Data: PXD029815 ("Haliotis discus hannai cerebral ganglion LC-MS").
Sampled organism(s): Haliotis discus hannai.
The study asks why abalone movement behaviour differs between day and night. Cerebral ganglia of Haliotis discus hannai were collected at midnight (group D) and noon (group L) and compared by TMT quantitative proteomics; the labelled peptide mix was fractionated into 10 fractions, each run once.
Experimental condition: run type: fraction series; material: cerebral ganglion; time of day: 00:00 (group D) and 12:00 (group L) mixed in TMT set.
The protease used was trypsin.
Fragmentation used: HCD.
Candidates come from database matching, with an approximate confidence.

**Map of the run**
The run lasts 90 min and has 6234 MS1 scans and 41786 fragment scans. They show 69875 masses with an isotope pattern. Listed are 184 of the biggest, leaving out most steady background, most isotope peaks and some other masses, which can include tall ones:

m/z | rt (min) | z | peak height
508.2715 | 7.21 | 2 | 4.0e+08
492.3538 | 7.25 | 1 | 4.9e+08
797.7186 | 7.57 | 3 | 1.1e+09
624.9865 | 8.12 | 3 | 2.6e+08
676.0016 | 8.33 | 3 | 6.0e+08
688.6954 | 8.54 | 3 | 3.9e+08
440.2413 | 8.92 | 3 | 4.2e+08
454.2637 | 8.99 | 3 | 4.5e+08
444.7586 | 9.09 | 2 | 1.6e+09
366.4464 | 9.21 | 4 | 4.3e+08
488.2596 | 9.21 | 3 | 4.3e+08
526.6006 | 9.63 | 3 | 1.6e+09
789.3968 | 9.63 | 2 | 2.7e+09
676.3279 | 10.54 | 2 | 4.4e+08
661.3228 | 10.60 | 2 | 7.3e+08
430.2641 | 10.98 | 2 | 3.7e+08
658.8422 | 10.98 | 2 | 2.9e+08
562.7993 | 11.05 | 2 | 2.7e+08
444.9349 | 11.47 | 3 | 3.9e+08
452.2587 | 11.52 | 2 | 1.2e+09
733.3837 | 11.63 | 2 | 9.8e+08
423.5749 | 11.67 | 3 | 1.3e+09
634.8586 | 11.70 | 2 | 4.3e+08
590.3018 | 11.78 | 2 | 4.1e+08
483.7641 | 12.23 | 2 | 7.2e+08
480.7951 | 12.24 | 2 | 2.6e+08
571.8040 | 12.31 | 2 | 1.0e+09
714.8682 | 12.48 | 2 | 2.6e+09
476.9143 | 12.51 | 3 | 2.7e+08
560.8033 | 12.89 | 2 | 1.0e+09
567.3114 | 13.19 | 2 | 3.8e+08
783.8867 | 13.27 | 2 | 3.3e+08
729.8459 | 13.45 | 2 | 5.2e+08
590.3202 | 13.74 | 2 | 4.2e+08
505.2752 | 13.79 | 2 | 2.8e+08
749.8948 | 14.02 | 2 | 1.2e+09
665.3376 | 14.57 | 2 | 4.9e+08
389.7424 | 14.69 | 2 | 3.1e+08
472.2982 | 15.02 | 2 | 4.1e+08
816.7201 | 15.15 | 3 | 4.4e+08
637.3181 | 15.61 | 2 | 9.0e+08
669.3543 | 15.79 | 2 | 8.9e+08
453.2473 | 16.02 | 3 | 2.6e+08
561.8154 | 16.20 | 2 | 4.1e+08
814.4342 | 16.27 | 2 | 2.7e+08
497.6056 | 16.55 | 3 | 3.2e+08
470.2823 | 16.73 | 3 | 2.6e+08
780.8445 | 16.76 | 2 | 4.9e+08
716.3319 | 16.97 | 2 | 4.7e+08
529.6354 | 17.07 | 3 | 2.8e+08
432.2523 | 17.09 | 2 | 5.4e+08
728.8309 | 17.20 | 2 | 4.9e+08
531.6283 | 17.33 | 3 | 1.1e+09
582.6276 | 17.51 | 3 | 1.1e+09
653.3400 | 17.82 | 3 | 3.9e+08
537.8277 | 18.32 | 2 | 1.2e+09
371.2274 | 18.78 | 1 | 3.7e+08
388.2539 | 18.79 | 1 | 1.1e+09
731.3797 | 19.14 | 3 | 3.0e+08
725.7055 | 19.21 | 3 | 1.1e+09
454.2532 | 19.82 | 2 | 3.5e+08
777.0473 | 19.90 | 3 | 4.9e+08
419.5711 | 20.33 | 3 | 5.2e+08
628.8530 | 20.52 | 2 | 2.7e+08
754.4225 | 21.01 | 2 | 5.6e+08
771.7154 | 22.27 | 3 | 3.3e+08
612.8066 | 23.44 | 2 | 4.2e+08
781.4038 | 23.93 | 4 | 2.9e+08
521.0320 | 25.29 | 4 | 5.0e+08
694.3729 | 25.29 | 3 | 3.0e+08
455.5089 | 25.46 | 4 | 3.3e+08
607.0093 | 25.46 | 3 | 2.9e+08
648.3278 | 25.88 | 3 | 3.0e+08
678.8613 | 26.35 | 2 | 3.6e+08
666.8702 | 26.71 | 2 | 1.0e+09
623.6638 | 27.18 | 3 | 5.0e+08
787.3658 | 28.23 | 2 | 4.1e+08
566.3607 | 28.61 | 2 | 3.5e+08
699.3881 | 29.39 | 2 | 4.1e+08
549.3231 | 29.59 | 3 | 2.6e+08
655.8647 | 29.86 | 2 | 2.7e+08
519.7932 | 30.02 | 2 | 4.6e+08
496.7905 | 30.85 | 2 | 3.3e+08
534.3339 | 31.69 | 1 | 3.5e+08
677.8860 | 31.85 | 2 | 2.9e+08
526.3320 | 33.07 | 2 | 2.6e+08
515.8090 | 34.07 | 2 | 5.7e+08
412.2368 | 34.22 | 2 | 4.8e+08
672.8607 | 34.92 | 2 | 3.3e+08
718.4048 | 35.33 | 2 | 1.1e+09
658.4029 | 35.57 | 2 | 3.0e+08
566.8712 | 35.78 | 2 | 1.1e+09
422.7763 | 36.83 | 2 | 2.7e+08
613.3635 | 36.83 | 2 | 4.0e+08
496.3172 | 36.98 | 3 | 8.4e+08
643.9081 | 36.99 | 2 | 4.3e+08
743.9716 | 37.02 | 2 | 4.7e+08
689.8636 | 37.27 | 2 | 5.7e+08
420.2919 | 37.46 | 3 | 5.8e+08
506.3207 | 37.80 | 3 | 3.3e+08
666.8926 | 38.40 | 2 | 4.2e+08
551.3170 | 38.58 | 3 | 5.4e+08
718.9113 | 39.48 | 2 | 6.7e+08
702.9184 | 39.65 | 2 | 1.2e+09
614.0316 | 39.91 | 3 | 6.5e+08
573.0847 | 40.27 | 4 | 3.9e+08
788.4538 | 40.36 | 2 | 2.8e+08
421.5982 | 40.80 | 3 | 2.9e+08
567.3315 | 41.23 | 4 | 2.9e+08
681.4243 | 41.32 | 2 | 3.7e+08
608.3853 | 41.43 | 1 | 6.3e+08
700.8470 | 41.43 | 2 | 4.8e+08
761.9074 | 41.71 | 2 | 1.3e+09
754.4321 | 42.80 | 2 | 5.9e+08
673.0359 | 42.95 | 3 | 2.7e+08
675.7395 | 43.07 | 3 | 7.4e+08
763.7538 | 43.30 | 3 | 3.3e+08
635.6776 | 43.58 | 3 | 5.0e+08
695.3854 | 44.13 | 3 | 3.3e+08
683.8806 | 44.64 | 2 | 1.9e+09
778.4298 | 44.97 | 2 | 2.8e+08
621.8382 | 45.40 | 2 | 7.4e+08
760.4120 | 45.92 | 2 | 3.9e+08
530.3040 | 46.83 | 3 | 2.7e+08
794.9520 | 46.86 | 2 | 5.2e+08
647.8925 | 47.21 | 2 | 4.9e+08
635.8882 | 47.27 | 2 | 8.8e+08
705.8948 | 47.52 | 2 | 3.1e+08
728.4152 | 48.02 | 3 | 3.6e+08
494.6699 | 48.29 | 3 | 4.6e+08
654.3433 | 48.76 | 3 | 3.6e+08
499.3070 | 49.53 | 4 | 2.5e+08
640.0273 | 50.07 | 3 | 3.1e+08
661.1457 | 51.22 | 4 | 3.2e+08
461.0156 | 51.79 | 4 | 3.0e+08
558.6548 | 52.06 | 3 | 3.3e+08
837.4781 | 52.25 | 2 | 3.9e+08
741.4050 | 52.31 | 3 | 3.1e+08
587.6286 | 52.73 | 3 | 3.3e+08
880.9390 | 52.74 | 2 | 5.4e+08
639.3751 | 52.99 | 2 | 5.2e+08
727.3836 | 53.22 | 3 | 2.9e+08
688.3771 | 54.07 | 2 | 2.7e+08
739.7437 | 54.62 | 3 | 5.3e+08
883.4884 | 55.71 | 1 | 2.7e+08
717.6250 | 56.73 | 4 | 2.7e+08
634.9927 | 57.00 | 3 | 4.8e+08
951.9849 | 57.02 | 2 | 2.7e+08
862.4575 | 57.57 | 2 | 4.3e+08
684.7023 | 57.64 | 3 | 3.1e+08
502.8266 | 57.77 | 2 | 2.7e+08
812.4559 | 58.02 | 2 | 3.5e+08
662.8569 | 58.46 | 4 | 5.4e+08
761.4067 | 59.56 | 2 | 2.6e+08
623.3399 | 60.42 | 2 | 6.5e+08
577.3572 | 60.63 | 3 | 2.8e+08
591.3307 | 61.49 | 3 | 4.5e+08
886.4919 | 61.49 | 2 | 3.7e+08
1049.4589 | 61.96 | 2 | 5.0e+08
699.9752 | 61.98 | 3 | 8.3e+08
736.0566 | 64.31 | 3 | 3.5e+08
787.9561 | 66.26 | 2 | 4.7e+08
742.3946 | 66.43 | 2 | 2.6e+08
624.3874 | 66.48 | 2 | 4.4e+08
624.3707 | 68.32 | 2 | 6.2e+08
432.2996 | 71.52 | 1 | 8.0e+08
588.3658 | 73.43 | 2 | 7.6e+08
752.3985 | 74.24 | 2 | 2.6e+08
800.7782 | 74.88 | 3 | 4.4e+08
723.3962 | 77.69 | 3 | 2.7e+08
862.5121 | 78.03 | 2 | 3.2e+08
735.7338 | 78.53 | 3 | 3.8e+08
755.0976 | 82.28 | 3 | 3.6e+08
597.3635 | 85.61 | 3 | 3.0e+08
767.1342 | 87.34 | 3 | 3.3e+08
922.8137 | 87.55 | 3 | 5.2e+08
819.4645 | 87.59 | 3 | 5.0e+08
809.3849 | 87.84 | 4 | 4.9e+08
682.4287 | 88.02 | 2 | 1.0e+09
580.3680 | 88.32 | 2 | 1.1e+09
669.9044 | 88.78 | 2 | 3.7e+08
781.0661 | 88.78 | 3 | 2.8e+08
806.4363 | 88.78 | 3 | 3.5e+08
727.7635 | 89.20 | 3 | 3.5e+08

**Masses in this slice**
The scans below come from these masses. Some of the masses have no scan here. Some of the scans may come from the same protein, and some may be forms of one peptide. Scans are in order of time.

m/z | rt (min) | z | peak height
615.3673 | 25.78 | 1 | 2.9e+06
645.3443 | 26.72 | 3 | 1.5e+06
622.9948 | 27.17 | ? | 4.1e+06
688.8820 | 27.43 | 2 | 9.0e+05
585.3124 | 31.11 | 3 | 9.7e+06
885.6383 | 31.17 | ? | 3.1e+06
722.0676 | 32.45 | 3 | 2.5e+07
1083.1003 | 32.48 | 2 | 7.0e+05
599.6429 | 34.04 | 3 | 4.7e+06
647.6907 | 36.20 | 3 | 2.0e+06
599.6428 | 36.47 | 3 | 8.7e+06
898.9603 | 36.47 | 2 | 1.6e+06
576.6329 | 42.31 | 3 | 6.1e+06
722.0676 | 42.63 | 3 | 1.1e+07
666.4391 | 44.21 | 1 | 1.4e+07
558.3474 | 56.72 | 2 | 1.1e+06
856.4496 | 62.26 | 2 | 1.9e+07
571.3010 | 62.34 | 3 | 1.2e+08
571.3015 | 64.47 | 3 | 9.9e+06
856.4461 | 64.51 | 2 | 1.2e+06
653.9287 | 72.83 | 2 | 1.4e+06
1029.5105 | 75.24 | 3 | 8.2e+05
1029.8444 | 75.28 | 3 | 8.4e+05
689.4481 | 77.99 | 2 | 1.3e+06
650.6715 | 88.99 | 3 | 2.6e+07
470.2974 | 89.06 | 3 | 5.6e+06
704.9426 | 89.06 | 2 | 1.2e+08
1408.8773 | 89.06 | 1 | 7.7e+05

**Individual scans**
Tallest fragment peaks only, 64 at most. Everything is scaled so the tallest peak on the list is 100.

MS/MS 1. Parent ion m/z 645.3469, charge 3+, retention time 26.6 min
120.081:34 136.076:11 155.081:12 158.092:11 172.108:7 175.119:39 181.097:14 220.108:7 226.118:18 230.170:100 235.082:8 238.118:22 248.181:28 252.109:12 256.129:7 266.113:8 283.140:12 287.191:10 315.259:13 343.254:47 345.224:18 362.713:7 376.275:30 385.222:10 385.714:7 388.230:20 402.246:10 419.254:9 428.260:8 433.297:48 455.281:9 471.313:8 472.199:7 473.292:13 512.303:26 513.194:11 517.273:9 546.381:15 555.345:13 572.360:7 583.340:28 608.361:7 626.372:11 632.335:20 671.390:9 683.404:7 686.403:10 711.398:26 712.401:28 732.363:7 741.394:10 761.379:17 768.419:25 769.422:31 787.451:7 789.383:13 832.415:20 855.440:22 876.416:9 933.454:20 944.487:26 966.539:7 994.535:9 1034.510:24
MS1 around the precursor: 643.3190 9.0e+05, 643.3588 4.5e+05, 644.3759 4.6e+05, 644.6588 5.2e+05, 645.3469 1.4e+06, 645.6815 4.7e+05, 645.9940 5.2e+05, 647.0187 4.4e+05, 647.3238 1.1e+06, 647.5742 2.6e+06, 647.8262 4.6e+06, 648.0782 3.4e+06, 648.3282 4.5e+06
Best hit: [+229.1629]-KDVNTLTTAETENLR 55%; or K[+229.1629]DVNTLTTAETENLR 35%
The doubt is over which residue is modified.
From: Hemocyanin type 1 (A0A7R6RYX0, Haliotis discus)
Annotation, assuming the first: 158.092 = y1-NH3; 175.119 = y1; 230.170 = tag ion; 385.222 = y3-NH3; 385.714 = b5-NH3 2+; 402.246 = y3; 455.281 = b2-H2O; 473.292 = b2; 572.360 = b3; 632.335 = y5; 686.403 = b4; 761.379 = y6; 787.451 = b5; 832.415 = y7; 933.454 = y8; 1034.510 = y9

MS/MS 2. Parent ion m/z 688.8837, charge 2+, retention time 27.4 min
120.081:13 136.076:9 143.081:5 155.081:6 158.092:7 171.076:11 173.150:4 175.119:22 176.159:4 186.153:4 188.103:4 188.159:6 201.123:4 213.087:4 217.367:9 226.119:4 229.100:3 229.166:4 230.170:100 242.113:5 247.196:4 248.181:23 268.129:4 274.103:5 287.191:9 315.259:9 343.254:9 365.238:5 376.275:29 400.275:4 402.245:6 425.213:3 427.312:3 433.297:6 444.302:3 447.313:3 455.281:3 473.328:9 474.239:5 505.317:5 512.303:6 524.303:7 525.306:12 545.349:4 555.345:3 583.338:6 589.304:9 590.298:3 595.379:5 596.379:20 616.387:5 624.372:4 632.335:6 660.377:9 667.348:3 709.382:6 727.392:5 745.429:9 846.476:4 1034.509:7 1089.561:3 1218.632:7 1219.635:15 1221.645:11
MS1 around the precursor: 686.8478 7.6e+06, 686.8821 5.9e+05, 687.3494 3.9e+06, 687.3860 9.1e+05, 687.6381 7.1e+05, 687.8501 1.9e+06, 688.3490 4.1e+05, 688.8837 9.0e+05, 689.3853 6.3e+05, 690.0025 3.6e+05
Best hit: [+229.1629]-LTTAETENLR 99%
From: Hemocyanin type 1 (A0A7R6RYX0, Haliotis discus)
Annotation: 158.092 = y1-NH3; 175.119 = y1; 230.170 = tag ion; 315.259 = a1; 343.254 = b1; 402.245 = y3; 444.302 = b2; 545.349 = b3; 616.387 = b4; 632.335 = y5; 745.429 = b5; 846.476 = b6; 1034.509 = y9; 1089.561 = b8

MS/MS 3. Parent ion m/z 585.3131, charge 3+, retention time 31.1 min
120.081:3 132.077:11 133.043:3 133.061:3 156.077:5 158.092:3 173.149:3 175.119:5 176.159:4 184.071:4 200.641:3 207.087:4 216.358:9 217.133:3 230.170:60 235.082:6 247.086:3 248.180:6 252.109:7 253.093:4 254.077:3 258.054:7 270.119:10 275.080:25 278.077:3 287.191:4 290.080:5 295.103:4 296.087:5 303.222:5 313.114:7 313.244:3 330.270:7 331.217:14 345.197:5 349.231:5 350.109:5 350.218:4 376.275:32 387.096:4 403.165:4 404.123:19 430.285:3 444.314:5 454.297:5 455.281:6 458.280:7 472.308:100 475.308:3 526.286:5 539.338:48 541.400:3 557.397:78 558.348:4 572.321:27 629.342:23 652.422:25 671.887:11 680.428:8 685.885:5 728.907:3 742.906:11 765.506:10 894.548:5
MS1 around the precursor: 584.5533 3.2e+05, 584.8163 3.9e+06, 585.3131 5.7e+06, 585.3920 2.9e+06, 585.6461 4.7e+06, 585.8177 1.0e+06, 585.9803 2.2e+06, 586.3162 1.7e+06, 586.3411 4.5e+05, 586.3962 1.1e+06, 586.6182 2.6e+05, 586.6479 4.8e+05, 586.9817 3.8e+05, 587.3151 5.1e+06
Best hit: [+229.1629]-TPLRPFSDNINHN 99%
From: Hemocyanin type 1 (A0A7R6RYX0, Haliotis discus)
Annotation: 120.081 = imm. F; 133.061 = y1; 184.071 = y3-NH3 2+; 230.170 = tag ion; 252.109 = y2-H2O; 253.093 = y2-NH3; 270.119 = y2; 303.222 = a1; 331.217 = b1; 349.231 = b4 2+; 572.321 = b8 2+; 629.342 = b9 2+; 680.428 = b4-NH3; 685.885 = b10 2+; 742.906 = b11 2+

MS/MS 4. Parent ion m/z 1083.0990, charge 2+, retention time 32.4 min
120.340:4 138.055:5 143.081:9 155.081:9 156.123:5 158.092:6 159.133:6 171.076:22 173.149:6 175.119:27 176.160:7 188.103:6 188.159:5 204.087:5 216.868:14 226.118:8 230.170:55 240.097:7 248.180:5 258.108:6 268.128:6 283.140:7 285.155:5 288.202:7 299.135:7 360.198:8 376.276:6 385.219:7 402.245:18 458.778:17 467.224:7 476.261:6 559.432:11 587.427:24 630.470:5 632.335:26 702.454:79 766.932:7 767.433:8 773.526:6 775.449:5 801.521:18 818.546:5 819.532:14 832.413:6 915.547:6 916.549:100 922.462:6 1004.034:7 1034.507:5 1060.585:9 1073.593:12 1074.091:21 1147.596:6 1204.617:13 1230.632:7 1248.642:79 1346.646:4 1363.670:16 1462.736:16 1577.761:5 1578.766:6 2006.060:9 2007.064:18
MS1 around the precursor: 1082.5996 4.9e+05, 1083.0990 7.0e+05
Best hit: [+229.1629]-K[+229.1629]DVN[+0.9840]TLTTAETENLR isolated at M+1 90%
From: Hemocyanin type 1 (A0A7R6RYX0, Haliotis discus)
Annotation: 158.092 = y1-NH3; 175.119 = y1; 230.170 = tag ion; 288.202 = y2; 385.219 = y3-NH3; 402.245 = y3; 559.432 = a1; 587.427 = b1; 632.335 = y5; 702.454 = b2; 766.932 = b10 2+; 767.433 = b10 2+ isotope; 773.526 = a3; 801.521 = b3; 832.413 = y7; 916.549 = b4; 1034.507 = y9; 1073.593 = prec-H2O 2+; 1074.091 = prec-NH3 2+; 1147.596 = y10; 1230.632 = y11-H2O; 1248.642 = y11; 1346.646 = y12-NH3; 1363.670 = y12; 1462.736 = y13; 1577.761 = y14; 1578.766 = y14 isotope

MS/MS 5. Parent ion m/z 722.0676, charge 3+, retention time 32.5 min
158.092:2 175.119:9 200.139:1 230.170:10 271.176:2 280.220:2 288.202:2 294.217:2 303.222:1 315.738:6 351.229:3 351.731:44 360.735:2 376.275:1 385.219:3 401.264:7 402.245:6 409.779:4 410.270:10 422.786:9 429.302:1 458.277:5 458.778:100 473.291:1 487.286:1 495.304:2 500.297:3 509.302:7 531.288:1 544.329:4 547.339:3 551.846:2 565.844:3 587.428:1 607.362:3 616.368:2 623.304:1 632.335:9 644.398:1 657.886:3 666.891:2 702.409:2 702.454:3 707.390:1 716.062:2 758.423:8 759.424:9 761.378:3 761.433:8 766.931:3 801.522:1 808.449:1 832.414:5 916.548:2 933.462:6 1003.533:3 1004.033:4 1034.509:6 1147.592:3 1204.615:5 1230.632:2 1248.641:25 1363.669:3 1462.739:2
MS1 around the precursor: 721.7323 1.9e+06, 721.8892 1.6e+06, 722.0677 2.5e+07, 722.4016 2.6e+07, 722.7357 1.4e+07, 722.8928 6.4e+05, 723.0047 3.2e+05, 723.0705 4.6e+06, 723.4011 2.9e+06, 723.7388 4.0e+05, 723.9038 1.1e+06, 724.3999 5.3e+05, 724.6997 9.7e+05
Compared with scan 2, the neutral mass is about 787.43 Da heavier. Shared peaks include scan 2's y1, y3, y5 and y9.
Best hit: [+229.1629]-K[+229.1629]DVN[+0.9840]TLTTAETENLR 99%
From: Hemocyanin type 1 (A0A7R6RYX0, Haliotis discus)
Annotation: 158.092 = y1-NH3; 175.119 = y1; 230.170 = tag ion; 271.176 = y2-NH3; 288.202 = y2; 294.217 = b1 2+; 351.731 = b2 2+; 385.219 = y3-NH3; 401.264 = b3 2+; 402.245 = y3; 458.778 = b4 2+; 500.297 = b5-H2O 2+; 509.302 = b5 2+; 531.288 = y4; 565.844 = b6 2+; 587.428 = b1; 607.362 = b7-H2O 2+; 616.368 = b7 2+; 632.335 = y5; 657.886 = b8-H2O 2+; 666.891 = b8 2+; 702.409 = b9 2+; 702.454 = b2; 716.062 = prec-H2O 3+; 758.423 = b10-NH3 2+; 761.378 = y6; 766.931 = b10 2+; 801.522 = b3; 808.449 = b11-H2O 2+; 832.414 = y7; 916.548 = b4; 933.462 = y8; 1034.509 = y9; 1147.592 = y10; 1230.632 = y11-H2O; 1248.641 = y11; 1363.669 = y12; 1462.739 = y13

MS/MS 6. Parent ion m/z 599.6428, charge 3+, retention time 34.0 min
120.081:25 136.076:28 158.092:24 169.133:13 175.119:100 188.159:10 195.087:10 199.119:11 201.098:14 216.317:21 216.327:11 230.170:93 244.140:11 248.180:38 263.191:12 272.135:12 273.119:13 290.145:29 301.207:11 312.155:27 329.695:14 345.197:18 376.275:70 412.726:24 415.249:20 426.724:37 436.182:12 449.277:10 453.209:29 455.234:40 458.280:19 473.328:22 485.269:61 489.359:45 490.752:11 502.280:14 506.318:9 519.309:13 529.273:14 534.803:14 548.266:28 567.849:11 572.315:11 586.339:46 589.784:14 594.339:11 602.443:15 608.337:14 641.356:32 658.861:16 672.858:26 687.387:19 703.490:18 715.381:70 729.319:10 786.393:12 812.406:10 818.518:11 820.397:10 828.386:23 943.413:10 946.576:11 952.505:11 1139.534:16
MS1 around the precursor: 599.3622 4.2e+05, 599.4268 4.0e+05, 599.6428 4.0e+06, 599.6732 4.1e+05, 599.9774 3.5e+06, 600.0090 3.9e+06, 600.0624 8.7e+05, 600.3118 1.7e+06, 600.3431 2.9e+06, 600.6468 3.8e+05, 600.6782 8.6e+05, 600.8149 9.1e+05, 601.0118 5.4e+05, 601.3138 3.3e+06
Best hit: [+229.1629]-ANSRPVDVFEYN[+0.9840]R 99%
From: Hemocyanin type 1 (A0A7R6RYX0, Haliotis discus)
Annotation: 120.081 = imm. F; 136.076 = imm. Y; 158.092 = y1-NH3; 175.119 = y1; 230.170 = tag ion; 272.135 = y2-H2O; 273.119 = y2-NH3; 290.145 = y2; 301.207 = b1; 312.155 = internal PVD; 329.695 = b4 2+; 415.249 = b2; 436.182 = y3-NH3; 453.209 = y3; 455.234 = internal NSRP; 485.269 = b7 2+; 502.280 = b3; 534.803 = b8 2+; 608.337 = b9 2+; 641.356 = b4-NH3; 672.858 = b10 2+; 729.319 = y5; 828.386 = y6; 943.413 = y7; 952.505 = b7-NH3; 1139.534 = y9

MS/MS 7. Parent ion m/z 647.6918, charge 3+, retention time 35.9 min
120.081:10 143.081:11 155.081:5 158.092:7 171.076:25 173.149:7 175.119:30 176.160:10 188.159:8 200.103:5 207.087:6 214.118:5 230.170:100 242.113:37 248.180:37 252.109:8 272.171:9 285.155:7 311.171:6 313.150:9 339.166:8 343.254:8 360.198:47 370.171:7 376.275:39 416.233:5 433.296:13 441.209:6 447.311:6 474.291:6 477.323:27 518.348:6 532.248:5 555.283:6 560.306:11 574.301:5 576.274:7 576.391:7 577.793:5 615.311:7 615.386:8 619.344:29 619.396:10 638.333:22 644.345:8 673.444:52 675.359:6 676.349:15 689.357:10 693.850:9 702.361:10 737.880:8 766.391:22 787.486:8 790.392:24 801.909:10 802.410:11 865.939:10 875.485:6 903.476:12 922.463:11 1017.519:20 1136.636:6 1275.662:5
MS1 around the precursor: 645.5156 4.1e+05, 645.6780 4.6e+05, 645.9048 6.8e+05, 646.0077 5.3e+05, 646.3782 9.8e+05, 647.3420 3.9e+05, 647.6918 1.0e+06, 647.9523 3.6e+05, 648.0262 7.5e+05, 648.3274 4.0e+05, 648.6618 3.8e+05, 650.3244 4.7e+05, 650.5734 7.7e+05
Best hit: [+229.1629]-PFSDNINHNPVTK[+229.1629] 99%
From: Hemocyanin type 1 (A0A7R6RYX0, Haliotis discus)
Annotation: 120.081 = imm. F; 230.170 = tag ion; 311.171 = internal NPV; 376.275 = y1; 474.291 = b2; 477.323 = y2; 576.391 = y3; 577.793 = b8 2+; 673.444 = y4; 676.349 = b4; 787.486 = y5; 790.392 = b5; 875.485 = a6; 903.476 = b6; 1017.519 = b7

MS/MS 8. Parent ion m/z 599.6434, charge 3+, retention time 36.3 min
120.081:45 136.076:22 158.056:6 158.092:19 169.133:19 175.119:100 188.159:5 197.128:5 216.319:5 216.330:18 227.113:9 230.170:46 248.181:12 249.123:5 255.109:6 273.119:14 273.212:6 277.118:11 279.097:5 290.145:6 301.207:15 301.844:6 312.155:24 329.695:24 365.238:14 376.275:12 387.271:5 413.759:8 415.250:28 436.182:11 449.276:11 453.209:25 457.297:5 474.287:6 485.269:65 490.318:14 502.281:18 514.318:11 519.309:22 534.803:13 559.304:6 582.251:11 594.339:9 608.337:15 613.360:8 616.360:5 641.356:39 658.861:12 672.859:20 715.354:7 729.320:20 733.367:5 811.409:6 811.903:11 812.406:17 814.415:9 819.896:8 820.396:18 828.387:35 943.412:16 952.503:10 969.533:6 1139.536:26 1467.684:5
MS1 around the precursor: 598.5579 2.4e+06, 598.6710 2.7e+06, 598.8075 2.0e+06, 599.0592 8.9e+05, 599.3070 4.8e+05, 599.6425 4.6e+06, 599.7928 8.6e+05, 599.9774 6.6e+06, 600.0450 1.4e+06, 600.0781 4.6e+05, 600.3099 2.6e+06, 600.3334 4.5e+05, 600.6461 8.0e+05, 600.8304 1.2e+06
The same precursor as scan 6, but 2 min later. The peaks in common include that scan's b10 2+, y1, y2, y3, y5, y6, y7 and y9.
Best hit: [+229.1629]-ANSRPVDVFEYN[+0.9840]R 99%
From: Hemocyanin type 1 (A0A7R6RYX0, Haliotis discus)
Annotation: 120.081 = imm. F; 136.076 = imm. Y; 158.092 = y1-NH3; 169.133 = internal PV-CO; 175.119 = y1; 197.128 = internal PV; 230.170 = tag ion; 249.123 = internal FE-CO; 273.119 = y2-NH3; 273.212 = a1; 277.118 = internal FE; 279.097 = internal YN[+0.9840]; 290.145 = y2; 301.207 = b1; 312.155 = internal PVD; 329.695 = b4 2+; 415.250 = b2; 436.182 = y3-NH3; 453.209 = y3; 474.287 = a3; 485.269 = b7 2+; 502.281 = b3; 534.803 = b8 2+; 582.251 = y4; 608.337 = b9 2+; 641.356 = b4-NH3; 672.859 = b10 2+; 729.320 = y5; 811.903 = b12 2+; 812.406 = b12 2+ isotope; 828.387 = y6; 943.412 = y7; 952.503 = b7-NH3; 969.533 = b7; 1139.536 = y9

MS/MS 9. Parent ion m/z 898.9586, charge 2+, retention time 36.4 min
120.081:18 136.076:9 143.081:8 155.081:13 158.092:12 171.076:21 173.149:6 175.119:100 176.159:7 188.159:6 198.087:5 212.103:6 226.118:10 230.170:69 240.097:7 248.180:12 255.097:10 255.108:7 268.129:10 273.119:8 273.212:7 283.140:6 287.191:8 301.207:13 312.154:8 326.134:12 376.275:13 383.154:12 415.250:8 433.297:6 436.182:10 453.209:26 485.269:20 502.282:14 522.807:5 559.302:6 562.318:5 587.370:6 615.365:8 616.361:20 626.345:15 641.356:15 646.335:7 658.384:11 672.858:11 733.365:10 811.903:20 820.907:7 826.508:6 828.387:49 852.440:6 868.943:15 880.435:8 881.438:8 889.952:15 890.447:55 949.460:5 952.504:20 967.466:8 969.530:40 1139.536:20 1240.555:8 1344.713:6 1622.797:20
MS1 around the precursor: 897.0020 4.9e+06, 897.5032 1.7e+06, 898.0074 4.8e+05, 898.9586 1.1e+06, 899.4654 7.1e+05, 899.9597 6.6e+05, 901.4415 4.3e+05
The same neutral mass as scan 6, at another charge, but 2 min later. Shared peaks include that scan's b2, b3, b7 2+, b10 2+, y1, y3, y6 and y9.
Best hit: [+229.1629]-ANSRPVDVFEYN[+0.9840]R 99%
From: Hemocyanin type 1 (A0A7R6RYX0, Haliotis discus)
Annotation: 120.081 = imm. F; 136.076 = imm. Y; 158.092 = y1-NH3; 175.119 = y1; 230.170 = tag ion; 273.119 = y2-NH3; 273.212 = a1; 301.207 = b1; 312.154 = internal PVD; 415.250 = b2; 436.182 = y3-NH3; 453.209 = y3; 485.269 = b7 2+; 502.282 = b3; 641.356 = b4-NH3; 658.384 = b4; 672.858 = b10 2+; 811.903 = b12 2+; 828.387 = y6; 889.952 = prec-H2O 2+; 890.447 = prec-NH3 2+; 952.504 = b7-NH3; 969.530 = b7; 1139.536 = y9; 1344.713 = b10; 1622.797 = b12

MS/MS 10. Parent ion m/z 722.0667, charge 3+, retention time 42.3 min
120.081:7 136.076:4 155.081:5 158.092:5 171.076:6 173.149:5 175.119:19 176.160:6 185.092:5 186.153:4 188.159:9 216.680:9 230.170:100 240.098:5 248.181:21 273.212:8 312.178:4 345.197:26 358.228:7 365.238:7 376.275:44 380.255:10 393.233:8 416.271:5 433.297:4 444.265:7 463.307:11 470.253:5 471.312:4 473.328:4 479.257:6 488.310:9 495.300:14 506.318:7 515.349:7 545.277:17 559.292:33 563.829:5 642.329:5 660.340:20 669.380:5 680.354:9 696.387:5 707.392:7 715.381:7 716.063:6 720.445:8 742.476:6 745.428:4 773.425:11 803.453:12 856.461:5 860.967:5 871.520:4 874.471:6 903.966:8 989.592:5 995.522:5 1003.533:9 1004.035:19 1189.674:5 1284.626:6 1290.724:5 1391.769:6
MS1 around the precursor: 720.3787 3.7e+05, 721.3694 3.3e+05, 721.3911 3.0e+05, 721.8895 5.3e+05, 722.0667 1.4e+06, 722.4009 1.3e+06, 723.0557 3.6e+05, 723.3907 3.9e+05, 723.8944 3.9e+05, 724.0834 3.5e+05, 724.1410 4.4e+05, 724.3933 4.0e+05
Best hit: [+229.1629]-DVN[+0.9840]TLTTAETENLRK[+229.1629] 99%
From: Hemocyanin type 1 (A0A7R6RYX0, Haliotis discus)
Annotation: 230.170 = tag ion; 345.197 = b1; 376.275 = y1; 380.255 = y4 2+; 416.271 = a2; 444.265 = b2; 495.300 = y6 2+; 515.349 = y2-NH3; 559.292 = b3; 642.329 = b4-H2O; 660.340 = b4; 696.387 = y10 2+; 716.063 = prec-H2O 3+; 742.476 = y4-NH3; 745.428 = a5; 773.425 = b5; 803.453 = y12 2+; 856.461 = b6-H2O; 860.967 = y13 2+; 871.520 = y5-NH3; 874.471 = b6; 989.592 = y6; 1189.674 = y8; 1290.724 = y9; 1391.769 = y10

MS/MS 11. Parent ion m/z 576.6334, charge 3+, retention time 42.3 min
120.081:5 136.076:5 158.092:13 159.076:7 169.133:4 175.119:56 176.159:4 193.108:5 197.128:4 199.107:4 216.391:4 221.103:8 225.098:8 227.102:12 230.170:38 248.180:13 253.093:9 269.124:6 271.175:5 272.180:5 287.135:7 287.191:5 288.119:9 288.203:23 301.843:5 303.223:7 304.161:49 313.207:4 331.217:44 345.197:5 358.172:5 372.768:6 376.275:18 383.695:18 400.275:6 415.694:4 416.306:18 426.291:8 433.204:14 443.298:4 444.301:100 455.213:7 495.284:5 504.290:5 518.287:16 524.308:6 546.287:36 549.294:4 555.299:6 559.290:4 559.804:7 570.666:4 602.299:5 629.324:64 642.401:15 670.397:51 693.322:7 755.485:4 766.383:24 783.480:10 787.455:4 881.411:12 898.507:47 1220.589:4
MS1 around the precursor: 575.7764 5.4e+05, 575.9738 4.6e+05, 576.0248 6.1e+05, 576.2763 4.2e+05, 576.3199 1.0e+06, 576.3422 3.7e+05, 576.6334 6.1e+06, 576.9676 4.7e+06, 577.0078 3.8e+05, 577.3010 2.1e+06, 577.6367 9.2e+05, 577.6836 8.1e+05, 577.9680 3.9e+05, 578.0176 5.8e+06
Best hit: [+229.1629]-TIPELDHM[+15.9949]LEER 99%
From: Hemocyanin type 1 (A0A7R6RYX0, Haliotis discus)
Annotation: 158.092 = y1-NH3; 175.119 = y1; 199.107 = internal PE-CO; 225.098 = internal DH-CO; 227.102 = internal PE; 230.170 = tag ion; 253.093 = internal DH; 287.135 = y2-NH3; 303.223 = a1; 304.161 = y2; 331.217 = b1; 383.695 = y6-CH4SO 2+; 415.694 = y6 2+; 416.306 = a2; 426.291 = b2-H2O; 433.204 = y3; 444.301 = b2; 455.213 = internal PELD; 518.287 = b7 2+; 546.287 = y4; 555.299 = prec-CH4SO 3+; 629.324 = y5-CH4SO; 642.401 = a4; 670.397 = b4; 693.322 = y5; 755.485 = a5; 766.383 = y6-CH4SO; 783.480 = b5; 881.411 = y7-CH4SO; 898.507 = b6; 1220.589 = y10-CH4SO

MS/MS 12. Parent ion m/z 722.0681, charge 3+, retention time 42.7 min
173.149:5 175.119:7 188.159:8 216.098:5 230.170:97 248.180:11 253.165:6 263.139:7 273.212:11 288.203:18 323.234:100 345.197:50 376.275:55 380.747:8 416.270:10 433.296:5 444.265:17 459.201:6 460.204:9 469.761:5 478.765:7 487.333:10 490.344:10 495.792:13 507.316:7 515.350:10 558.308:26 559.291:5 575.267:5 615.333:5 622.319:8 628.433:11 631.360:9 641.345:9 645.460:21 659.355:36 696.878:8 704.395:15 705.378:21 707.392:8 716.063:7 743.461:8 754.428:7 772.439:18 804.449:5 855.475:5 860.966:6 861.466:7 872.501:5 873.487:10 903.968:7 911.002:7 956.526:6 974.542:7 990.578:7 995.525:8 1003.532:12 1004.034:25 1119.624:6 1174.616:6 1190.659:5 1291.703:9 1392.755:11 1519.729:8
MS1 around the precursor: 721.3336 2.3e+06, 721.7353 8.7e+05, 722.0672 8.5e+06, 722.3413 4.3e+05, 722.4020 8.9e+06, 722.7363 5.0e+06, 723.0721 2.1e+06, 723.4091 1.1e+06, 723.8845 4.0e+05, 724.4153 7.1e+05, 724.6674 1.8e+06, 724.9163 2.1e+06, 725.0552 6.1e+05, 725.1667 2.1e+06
The same precursor as scan 10 and at about the same time. A modification may sit on another residue here, which would move the fragments between the two sites. Recurring here: scan 10's b1, b2, y1 and y13 2+.
Best hit: [+229.1629]-DVNTLTTAETEN[+0.9840]LRK[+229.1629] 99%
From: Hemocyanin type 1 (A0A7R6RYX0, Haliotis discus)
Annotation: 216.098 = internal NT; 230.170 = tag ion; 323.234 = y3 2+; 345.197 = b1; 376.275 = y1; 380.747 = y4 2+; 416.270 = a2; 444.265 = b2; 495.792 = y6 2+; 515.350 = y2-NH3; 558.308 = b3; 628.433 = y3-NH3; 631.360 = a4; 641.345 = b4-H2O; 645.460 = y3; 659.355 = b4; 696.878 = y10 2+; 716.063 = prec-H2O 3+; 743.461 = y4-NH3; 754.428 = b5-H2O; 772.439 = b5; 855.475 = b6-H2O; 860.966 = y13 2+; 861.466 = y13 2+ isotope; 872.501 = y5-NH3; 873.487 = b6; 956.526 = b7-H2O; 974.542 = b7; 990.578 = y6; 1119.624 = y7; 1174.616 = b9; 1190.659 = y8; 1291.703 = y9; 1392.755 = y10; 1519.729 = b12

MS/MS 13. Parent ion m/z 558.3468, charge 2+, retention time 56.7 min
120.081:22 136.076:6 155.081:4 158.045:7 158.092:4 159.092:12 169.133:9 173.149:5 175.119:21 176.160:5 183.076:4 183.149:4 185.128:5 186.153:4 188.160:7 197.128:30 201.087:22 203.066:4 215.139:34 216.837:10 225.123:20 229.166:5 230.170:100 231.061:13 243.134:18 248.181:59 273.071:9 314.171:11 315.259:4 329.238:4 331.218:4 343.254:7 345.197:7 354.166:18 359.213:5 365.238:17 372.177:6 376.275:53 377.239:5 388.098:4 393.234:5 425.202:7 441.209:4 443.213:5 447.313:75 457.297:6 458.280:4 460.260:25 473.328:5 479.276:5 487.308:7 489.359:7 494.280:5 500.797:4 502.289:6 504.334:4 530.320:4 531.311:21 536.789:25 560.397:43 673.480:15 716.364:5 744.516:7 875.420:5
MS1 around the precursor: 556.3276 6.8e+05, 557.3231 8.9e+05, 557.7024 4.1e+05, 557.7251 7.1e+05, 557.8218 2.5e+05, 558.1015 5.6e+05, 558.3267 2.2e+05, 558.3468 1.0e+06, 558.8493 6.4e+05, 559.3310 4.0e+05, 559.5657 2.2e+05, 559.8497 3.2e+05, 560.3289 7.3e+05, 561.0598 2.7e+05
Best hit: EIEALIAK[+229.1629] 99%
From: Hemocyanin type 1 (A0A7R6RYX0, Haliotis discus)
Annotation: 215.139 = a2; 225.123 = b2-H2O; 230.170 = tag ion; 243.134 = b2; 314.171 = internal IEA; 354.166 = b3-H2O; 372.177 = b3; 376.275 = y1; 425.202 = b4-H2O; 443.213 = b4; 447.313 = y2; 560.397 = y3; 673.480 = y4; 744.516 = y5

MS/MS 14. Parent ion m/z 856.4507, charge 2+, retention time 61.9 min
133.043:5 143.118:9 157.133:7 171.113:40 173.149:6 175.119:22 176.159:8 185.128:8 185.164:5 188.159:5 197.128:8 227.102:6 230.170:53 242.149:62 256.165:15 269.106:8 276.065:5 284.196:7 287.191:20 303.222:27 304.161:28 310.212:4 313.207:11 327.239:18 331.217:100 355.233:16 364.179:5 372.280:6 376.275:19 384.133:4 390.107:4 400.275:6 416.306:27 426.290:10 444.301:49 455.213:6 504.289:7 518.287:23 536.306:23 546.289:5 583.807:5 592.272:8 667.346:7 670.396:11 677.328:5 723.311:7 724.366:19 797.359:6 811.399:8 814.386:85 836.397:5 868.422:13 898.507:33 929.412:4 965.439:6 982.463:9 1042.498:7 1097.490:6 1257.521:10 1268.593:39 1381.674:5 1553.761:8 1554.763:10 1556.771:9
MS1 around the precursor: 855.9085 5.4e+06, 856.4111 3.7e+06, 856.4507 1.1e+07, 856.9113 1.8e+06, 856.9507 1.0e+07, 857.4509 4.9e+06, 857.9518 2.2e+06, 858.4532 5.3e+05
Relative to scan 11, the neutral mass is about 15.99 Da lighter. Shared peaks include scan 11's b1, b2, b4, b6, b7 2+, y1, y2 and y4. Shifted by that mass: that scan's y5 to 677.328.
Best hit: [+229.1629]-TIPELDHMLEER 99%
From: Hemocyanin type 1 (A0A7R6RYX0, Haliotis discus)
Annotation: 175.119 = y1; 227.102 = internal PE; 230.170 = tag ion; 269.106 = internal HM; 303.222 = a1; 304.161 = y2; 331.217 = b1; 384.133 = internal DHM; 416.306 = a2; 426.290 = b2-H2O; 444.301 = b2; 455.213 = internal PELD; 518.287 = b7 2+; 546.289 = y4; 583.807 = b8 2+; 592.272 = internal PELDH; 670.396 = b4; 677.328 = y5; 723.311 = internal PELDHM; 797.359 = y6-NH3; 814.386 = y6; 898.507 = b6; 929.412 = y7; 1042.498 = y8; 1268.593 = y10; 1381.674 = y11

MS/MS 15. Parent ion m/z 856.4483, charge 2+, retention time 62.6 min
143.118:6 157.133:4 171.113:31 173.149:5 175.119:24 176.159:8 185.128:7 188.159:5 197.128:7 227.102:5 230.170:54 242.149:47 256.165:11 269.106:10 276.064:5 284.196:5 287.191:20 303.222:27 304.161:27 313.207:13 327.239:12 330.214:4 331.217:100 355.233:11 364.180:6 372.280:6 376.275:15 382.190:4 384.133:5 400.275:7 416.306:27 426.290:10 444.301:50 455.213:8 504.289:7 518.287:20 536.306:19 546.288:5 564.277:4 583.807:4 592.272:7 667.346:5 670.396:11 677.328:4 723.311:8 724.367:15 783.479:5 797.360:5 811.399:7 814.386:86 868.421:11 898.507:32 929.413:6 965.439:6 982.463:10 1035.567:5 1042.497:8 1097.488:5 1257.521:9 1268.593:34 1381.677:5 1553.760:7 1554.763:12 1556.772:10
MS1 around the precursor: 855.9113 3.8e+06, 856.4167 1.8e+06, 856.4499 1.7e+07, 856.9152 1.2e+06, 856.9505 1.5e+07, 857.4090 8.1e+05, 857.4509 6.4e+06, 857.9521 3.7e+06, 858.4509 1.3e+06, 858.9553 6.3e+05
The same precursor as scan 14. The peaks in common include scan 14's y2, y4, y5, y6, y7, y8, y10 and y11.
Best hit: [+229.1629]-TIPELDHMLEER 99%
From: Hemocyanin type 1 (A0A7R6RYX0, Haliotis discus)
Annotation: 175.119 = y1; 227.102 = internal PE; 230.170 = tag ion; 269.106 = internal HM; 303.222 = a1; 304.161 = y2; 331.217 = b1; 382.190 = internal HML; 384.133 = internal DHM; 416.306 = a2; 426.290 = b2-H2O; 444.301 = b2; 455.213 = internal PELD; 518.287 = b7 2+; 546.288 = y4; 583.807 = b8 2+; 592.272 = internal PELDH; 670.396 = b4; 677.328 = y5; 723.311 = internal PELDHM; 783.479 = b5; 797.360 = y6-NH3; 814.386 = y6; 898.507 = b6; 929.413 = y7; 1035.567 = b7; 1042.497 = y8; 1268.593 = y10; 1381.677 = y11

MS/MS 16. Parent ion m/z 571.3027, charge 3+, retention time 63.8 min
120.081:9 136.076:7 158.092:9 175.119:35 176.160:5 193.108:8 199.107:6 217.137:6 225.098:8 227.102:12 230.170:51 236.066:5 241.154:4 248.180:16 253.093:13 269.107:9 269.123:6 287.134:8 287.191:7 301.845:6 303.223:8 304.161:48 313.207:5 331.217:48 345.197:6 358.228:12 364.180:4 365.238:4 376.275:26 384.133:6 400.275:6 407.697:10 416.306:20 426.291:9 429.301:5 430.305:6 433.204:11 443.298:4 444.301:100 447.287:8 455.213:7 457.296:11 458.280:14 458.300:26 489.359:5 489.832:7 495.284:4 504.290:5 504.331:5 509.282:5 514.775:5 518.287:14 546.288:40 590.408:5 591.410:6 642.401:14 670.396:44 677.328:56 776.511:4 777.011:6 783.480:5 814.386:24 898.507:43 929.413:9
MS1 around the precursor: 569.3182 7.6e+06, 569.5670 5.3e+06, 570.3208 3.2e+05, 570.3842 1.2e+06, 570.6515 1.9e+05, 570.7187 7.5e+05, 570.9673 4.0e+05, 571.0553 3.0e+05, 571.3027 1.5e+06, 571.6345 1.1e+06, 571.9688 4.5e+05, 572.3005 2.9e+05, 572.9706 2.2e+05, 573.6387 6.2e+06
Same neutral mass as scan 14, in a different charge state, but 2 min later. Shared peaks include that scan's b6, b7 2+, y1, y2, y4, y5, y6 and y7.
Best hit: [+229.1629]-TIPELDHMLEER 99%
From: Hemocyanin type 1 (A0A7R6RYX0, Haliotis discus)
Annotation: 158.092 = y1-NH3; 175.119 = y1; 199.107 = internal PE-CO; 225.098 = internal DH-CO; 227.102 = internal PE; 230.170 = tag ion; 253.093 = internal DH; 269.107 = internal HM; 287.134 = y2-NH3; 303.223 = a1; 304.161 = y2; 331.217 = b1; 384.133 = internal DHM; 407.697 = y6 2+; 416.306 = a2; 426.291 = b2-H2O; 433.204 = y3; 444.301 = b2; 455.213 = internal PELD; 509.282 = b7-H2O 2+; 518.287 = b7 2+; 546.288 = y4; 642.401 = a4; 670.396 = b4; 677.328 = y5; 783.480 = b5; 814.386 = y6; 898.507 = b6; 929.413 = y7

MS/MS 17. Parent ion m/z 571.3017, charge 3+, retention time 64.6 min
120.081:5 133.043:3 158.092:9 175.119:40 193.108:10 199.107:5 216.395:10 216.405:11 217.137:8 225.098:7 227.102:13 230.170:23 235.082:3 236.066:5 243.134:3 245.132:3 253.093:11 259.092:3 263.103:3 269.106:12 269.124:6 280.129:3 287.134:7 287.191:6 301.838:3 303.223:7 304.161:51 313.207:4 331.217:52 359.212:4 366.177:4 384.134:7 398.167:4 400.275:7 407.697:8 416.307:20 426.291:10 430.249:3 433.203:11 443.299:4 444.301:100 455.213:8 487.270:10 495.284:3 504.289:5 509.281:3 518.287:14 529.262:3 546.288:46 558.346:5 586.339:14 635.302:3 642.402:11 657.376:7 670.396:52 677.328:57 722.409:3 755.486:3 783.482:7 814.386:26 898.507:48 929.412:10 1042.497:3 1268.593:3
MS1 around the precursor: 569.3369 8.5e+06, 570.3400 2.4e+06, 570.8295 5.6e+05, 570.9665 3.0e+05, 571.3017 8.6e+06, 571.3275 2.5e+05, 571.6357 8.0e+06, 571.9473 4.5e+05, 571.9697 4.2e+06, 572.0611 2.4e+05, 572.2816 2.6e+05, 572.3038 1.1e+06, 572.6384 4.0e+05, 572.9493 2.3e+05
Same neutral mass as scan 15, in a different charge state, but 2 min later. The peaks in common include that scan's y1, y2, y4, y5, y6, y7, y8 and y10.
Best hit: [+229.1629]-TIPELDHMLEER 99%
From: Hemocyanin type 1 (A0A7R6RYX0, Haliotis discus)
Annotation: 158.092 = y1-NH3; 175.119 = y1; 199.107 = internal PE-CO; 217.137 = internal ML-CO; 225.098 = internal DH-CO; 227.102 = internal PE; 230.170 = tag ion; 243.134 = internal EL; 245.132 = internal ML; 253.093 = internal DH; 259.092 = internal EE; 269.106 = internal HM; 287.134 = y2-NH3; 303.223 = a1; 304.161 = y2; 331.217 = b1; 366.177 = internal LDH; 384.134 = internal DHM; 407.697 = y6 2+; 416.307 = a2; 426.291 = b2-H2O; 433.203 = y3; 444.301 = b2; 455.213 = internal PELD; 509.281 = b7-H2O 2+; 518.287 = b7 2+; 529.262 = y4-NH3; 546.288 = y4; 642.402 = a4; 670.396 = b4; 677.328 = y5; 755.486 = a5; 783.482 = b5; 814.386 = y6; 898.507 = b6; 929.412 = y7; 1042.497 = y8; 1268.593 = y10

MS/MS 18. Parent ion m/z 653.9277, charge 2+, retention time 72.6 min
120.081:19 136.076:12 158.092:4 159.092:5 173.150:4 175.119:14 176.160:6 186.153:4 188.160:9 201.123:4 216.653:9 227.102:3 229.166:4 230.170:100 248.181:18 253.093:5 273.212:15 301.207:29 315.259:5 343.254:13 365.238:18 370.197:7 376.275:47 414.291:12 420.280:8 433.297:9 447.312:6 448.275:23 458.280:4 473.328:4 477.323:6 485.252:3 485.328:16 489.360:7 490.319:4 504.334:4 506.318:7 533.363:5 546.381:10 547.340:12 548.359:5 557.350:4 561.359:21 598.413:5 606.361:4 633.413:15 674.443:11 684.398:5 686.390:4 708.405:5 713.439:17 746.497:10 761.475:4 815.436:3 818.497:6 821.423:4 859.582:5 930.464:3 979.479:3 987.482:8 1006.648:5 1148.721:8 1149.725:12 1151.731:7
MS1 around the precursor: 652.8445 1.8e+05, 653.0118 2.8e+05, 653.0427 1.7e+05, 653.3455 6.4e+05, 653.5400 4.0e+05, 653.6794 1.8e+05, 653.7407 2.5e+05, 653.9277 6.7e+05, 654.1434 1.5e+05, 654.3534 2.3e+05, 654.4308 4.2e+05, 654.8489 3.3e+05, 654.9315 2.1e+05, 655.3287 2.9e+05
Best hit: [+229.1629]-AFLLSGIK[+229.1629] 99%
From: Hemocyanin type 1 (A0A7R6RYX0, Haliotis discus)
Annotation: 120.081 = imm. F; 230.170 = tag ion; 273.212 = a1; 301.207 = b1; 365.238 = y5-NH3 2+; 376.275 = y1; 420.280 = a2; 448.275 = b2; 489.360 = y2; 533.363 = a3; 546.381 = y3; 561.359 = b3; 633.413 = y4; 674.443 = b4; 746.497 = y5; 761.475 = b5; 818.497 = b6; 859.582 = y6; 1006.648 = y7

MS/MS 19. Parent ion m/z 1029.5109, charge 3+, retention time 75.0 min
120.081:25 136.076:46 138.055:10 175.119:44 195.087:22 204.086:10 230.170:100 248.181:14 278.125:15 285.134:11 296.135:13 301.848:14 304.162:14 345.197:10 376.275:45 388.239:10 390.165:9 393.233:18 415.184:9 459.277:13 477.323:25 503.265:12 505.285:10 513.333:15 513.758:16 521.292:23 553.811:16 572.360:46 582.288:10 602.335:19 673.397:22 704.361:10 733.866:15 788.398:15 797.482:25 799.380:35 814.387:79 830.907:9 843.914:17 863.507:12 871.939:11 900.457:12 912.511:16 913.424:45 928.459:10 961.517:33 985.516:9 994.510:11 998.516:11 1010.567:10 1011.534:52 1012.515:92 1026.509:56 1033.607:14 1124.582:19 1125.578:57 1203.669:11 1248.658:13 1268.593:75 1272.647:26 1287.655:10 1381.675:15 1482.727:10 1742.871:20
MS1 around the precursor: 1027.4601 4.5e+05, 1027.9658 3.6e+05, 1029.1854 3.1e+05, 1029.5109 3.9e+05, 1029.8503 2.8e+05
Best hit: [+229.1629]-YQYDNLVFHGHTIPELDHMLEER isolated at M+1 99%
From: Hemocyanin type 1 (A0A7R6RYX0, Haliotis discus)
Annotation: 120.081 = imm. F; 136.076 = imm. Y; 175.119 = y1; 195.087 = internal HG; 230.170 = tag ion; 278.125 = internal GHT-H2O; 285.134 = internal FH; 296.135 = internal GHT; 304.162 = y2; 393.233 = b1; 521.292 = b2; 733.866 = b10 2+; 799.380 = b4; 814.387 = y6; 843.914 = b12-H2O 2+; 900.457 = b13-H2O 2+; 913.424 = b5; 998.516 = a6; 1026.509 = b6; 1125.578 = b7; 1268.593 = y10; 1272.647 = b8; 1381.675 = y11; 1482.727 = y12

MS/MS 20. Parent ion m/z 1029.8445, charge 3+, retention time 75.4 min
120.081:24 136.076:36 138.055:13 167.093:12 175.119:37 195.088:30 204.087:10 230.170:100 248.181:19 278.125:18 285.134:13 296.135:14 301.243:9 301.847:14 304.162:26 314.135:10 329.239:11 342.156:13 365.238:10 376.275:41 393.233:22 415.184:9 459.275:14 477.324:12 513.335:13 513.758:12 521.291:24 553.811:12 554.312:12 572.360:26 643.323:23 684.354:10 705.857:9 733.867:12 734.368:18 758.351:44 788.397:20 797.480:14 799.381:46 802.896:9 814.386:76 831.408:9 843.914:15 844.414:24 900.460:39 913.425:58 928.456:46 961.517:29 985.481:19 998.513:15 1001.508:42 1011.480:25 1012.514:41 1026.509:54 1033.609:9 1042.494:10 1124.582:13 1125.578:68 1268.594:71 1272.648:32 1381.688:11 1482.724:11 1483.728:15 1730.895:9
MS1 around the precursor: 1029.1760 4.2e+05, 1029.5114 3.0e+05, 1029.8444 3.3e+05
Best hit: [+229.1629]-YQYDNLVFHGHTIPELDHMLEER isolated at M+2 99%
From: Hemocyanin type 1 (A0A7R6RYX0, Haliotis discus)
Annotation: 120.081 = imm. F; 136.076 = imm. Y; 167.093 = internal HG-CO; 175.119 = y1; 195.088 = internal HG; 230.170 = tag ion; 278.125 = internal GHT-H2O; 285.134 = internal FH; 296.135 = internal GHT; 304.162 = y2; 342.156 = internal FHG; 365.238 = a1; 393.233 = b1; 521.291 = b2; 684.354 = b3; 733.867 = b10 2+; 734.368 = b10 2+ isotope; 799.381 = b4; 814.386 = y6; 843.914 = b12-H2O 2+; 844.414 = b12-NH3 2+; 900.460 = b13-H2O 2+; 913.425 = b5; 998.513 = a6; 1026.509 = b6; 1042.494 = y8; 1125.578 = b7; 1268.594 = y10; 1272.648 = b8; 1381.688 = y11; 1482.724 = y12; 1483.728 = y12 isotope

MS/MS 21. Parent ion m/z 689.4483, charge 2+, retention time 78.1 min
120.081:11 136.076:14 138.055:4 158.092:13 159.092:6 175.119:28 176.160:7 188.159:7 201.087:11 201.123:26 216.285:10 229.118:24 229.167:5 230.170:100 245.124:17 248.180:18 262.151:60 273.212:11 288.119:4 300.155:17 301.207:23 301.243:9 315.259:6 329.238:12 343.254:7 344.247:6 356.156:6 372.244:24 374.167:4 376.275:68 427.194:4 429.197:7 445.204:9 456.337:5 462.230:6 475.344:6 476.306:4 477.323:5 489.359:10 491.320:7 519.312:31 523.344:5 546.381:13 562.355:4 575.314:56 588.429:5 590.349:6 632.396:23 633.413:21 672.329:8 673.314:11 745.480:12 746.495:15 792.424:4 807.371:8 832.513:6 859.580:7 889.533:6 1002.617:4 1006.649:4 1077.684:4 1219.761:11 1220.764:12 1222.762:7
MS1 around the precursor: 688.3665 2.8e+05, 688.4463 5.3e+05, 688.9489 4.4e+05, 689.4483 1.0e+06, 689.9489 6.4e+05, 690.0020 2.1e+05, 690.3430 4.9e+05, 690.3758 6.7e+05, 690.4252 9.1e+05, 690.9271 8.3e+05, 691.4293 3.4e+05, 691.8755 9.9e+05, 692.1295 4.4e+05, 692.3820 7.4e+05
Compared with scan 18, this peptide measures about 71.04 Da heavier. The peaks in common include that scan's b1, y1, y2, y3, y4, y5, y6 and y7. Shifted by that mass: that scan's b2 to 519.312 (b3 here), b3 to 632.396 (b4 here), b4 to 745.480 (b5 here), b5 to 832.513 (b6 here), b6 to 889.533 (b7 here).
Best hit: [+229.1629]-AAFLLSGIK[+229.1629] 99%
From: Hemocyanin type 1 (A0A7R6RYX0, Haliotis discus)
Annotation: 120.081 = imm. F; 230.170 = tag ion; 273.212 = a1; 301.207 = b1; 344.247 = a2; 372.244 = b2; 376.275 = y1; 489.359 = y2; 491.320 = a3; 519.312 = b3; 546.381 = y3; 632.396 = b4; 633.413 = y4; 745.480 = b5; 746.495 = y5; 832.513 = b6; 859.580 = y6; 889.533 = b7; 1002.617 = b8; 1006.649 = y7; 1077.684 = y8

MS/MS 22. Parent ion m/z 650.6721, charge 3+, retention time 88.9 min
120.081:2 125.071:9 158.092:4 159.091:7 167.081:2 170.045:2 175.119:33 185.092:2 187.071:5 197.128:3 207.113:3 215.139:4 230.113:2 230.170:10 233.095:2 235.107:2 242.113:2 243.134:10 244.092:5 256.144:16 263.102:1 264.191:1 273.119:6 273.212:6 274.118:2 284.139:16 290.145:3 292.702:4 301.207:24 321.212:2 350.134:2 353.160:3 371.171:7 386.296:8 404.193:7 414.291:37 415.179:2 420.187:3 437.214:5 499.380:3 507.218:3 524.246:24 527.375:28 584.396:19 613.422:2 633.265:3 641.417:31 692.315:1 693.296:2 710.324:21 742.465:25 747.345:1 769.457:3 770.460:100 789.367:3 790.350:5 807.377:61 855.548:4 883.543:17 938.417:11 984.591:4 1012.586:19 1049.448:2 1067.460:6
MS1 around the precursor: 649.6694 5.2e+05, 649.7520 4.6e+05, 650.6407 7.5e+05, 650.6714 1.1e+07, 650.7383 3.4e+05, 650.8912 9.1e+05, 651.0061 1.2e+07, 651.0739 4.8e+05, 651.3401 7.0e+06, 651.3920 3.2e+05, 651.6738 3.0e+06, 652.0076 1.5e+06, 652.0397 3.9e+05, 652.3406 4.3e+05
Best hit: [+229.1629]-AILGGELEMPWSFDR 99%
From: Hemocyanin type 1 (A0A7R6RYX0, Haliotis discus)
Annotation: 120.081 = imm. F; 158.092 = y1-NH3; 159.091 = imm. W; 175.119 = y1; 187.071 = internal GE; 207.113 = internal SF-CO; 215.139 = internal EL-CO; 230.170 = tag ion; 235.107 = internal SF; 243.134 = internal EL; 244.092 = internal GGE; 256.144 = internal PW-CO; 263.102 = internal FD; 273.119 = y2-NH3; 273.212 = a1; 274.118 = internal WS; 284.139 = internal PW; 290.145 = y2; 301.207 = b1; 350.134 = internal SFD; 353.160 = internal PWS-H2O; 371.171 = internal PWS; 386.296 = a2; 404.193 = y6 2+; 414.291 = b2; 415.179 = internal MPW; 420.187 = y3-NH3; 437.214 = y3; 499.380 = a3; 507.218 = y4-NH3; 524.246 = y4; 527.375 = b3; 584.396 = b4; 613.422 = a5; 633.265 = internal PWSFD; 641.417 = b5; 692.315 = y5-H2O; 693.296 = y5-NH3; 710.324 = y5; 742.465 = a6; 770.460 = b6; 789.367 = y6-H2O; 790.350 = y6-NH3; 807.377 = y6; 855.548 = a7; 883.543 = b7; 938.417 = y7; 984.591 = a8; 1012.586 = b8; 1049.448 = y8-H2O; 1067.460 = y8

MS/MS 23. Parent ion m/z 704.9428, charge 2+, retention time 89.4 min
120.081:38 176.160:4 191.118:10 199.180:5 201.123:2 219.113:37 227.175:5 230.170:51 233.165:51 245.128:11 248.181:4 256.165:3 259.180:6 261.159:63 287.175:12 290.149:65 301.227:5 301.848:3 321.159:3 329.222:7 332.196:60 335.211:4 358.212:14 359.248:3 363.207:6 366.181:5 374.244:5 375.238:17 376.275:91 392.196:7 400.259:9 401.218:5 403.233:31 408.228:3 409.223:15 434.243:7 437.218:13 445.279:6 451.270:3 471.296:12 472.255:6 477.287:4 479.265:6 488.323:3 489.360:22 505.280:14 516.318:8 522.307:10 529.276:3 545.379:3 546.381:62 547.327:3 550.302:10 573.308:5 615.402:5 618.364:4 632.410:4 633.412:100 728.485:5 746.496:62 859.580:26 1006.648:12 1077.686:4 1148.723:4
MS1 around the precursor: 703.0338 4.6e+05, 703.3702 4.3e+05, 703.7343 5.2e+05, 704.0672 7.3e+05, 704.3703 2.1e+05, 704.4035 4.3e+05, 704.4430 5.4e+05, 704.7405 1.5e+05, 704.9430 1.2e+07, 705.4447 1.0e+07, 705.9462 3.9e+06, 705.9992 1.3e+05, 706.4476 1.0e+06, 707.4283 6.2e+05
Relative to scan 21, this peptide measures about 30.99 Da heavier. The peaks in common include that scan's y1, y2, y3, y4, y5, y6, y7 and y8. Shifted by that mass: scan 21's b1 to 332.196 (b3 here), b2 to 403.233 (b4 here), b3 to 550.302 (b5 here).
Best hit: IFAAFLLSGIK[+229.1629] 99%
From: Hemocyanin type 1 (A0A7R6RYX0, Haliotis discus)
Annotation: 120.081 = imm. F; 191.118 = internal FA-CO; 199.180 = internal LL-CO; 201.123 = internal LS; 219.113 = internal FA; 227.175 = internal LL; 230.170 = tag ion; 233.165 = a2; 261.159 = b2; 290.149 = internal FAA; 332.196 = b3; 359.248 = y1-NH3; 374.244 = internal FLL; 375.238 = a4; 376.275 = y1; 403.233 = b4; 437.218 = internal FAAF; 445.279 = internal AFLL; 489.360 = y2; 522.307 = a5; 546.381 = y3; 550.302 = b5; 615.402 = y4-H2O; 633.412 = y4; 728.485 = y5-H2O; 746.496 = y5; 859.580 = y6; 1006.648 = y7; 1077.686 = y8; 1148.723 = y9

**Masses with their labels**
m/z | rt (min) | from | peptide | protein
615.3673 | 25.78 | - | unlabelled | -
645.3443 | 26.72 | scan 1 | [+229.1629]-KDVNTLTTAETENLR (site uncertain) | Hemocyanin type 1 (A0A7R6RYX0)
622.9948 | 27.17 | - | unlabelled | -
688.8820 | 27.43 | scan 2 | [+229.1629]-LTTAETENLR | Hemocyanin type 1 (A0A7R6RYX0)
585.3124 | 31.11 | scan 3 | [+229.1629]-TPLRPFSDNINHN | Hemocyanin type 1 (A0A7R6RYX0)
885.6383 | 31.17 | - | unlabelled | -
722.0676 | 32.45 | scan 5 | [+229.1629]-K[+229.1629]DVN[+0.9840]TLTTAETENLR | Hemocyanin type 1 (A0A7R6RYX0)
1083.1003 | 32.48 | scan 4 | [+229.1629]-K[+229.1629]DVN[+0.9840]TLTTAETENLR isolated at M+1 | Hemocyanin type 1 (A0A7R6RYX0)
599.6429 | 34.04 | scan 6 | [+229.1629]-ANSRPVDVFEYN[+0.9840]R | Hemocyanin type 1 (A0A7R6RYX0)
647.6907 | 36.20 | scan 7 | [+229.1629]-PFSDNINHNPVTK[+229.1629] | Hemocyanin type 1 (A0A7R6RYX0)
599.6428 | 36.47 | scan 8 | [+229.1629]-ANSRPVDVFEYN[+0.9840]R | Hemocyanin type 1 (A0A7R6RYX0)
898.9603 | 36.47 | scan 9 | [+229.1629]-ANSRPVDVFEYN[+0.9840]R | Hemocyanin type 1 (A0A7R6RYX0)
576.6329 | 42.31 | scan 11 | [+229.1629]-TIPELDHM[+15.9949]LEER | Hemocyanin type 1 (A0A7R6RYX0)
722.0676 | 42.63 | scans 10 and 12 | [+229.1629]-DVNTLTTAETEN[+0.9840]LRK[+229.1629] | Hemocyanin type 1 (A0A7R6RYX0)
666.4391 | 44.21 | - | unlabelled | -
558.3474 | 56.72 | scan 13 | EIEALIAK[+229.1629] | Hemocyanin type 1 (A0A7R6RYX0)
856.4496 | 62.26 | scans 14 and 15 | [+229.1629]-TIPELDHMLEER | Hemocyanin type 1 (A0A7R6RYX0)
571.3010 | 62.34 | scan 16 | [+229.1629]-TIPELDHMLEER | Hemocyanin type 1 (A0A7R6RYX0)
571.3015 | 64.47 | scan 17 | [+229.1629]-TIPELDHMLEER | Hemocyanin type 1 (A0A7R6RYX0)
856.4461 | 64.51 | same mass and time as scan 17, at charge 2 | [+229.1629]-TIPELDHMLEER | Hemocyanin type 1 (A0A7R6RYX0)
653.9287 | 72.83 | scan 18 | [+229.1629]-AFLLSGIK[+229.1629] | Hemocyanin type 1 (A0A7R6RYX0)
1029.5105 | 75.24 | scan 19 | [+229.1629]-YQYDNLVFHGHTIPELDHMLEER isolated at M+1 | Hemocyanin type 1 (A0A7R6RYX0)
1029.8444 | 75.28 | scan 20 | [+229.1629]-YQYDNLVFHGHTIPELDHMLEER isolated at M+2 | Hemocyanin type 1 (A0A7R6RYX0)
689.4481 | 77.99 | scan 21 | [+229.1629]-AAFLLSGIK[+229.1629] | Hemocyanin type 1 (A0A7R6RYX0)
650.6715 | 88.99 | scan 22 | [+229.1629]-AILGGELEMPWSFDR | Hemocyanin type 1 (A0A7R6RYX0)
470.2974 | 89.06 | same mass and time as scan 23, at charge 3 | IFAAFLLSGIK[+229.1629] | Hemocyanin type 1 (A0A7R6RYX0)
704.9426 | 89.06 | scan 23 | IFAAFLLSGIK[+229.1629] | Hemocyanin type 1 (A0A7R6RYX0)
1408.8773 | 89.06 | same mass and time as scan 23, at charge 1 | IFAAFLLSGIK[+229.1629] | Hemocyanin type 1 (A0A7R6RYX0)

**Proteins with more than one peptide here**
- Scans 1, 2, 3, 4, 5, 6, 7, 8, 9, 10, 11, 12, 13, 14, 15, 16, 17, 18, 19, 20, 21, 22 and 23: 13 peptides of Hemocyanin type 1 (A0A7R6RYX0, Haliotis discus). These scans cover residues 2389-2396, 2525-2540, 2753-2782, 2785-2807, 2813-2823 and 2846-2860 of its 3420 residues.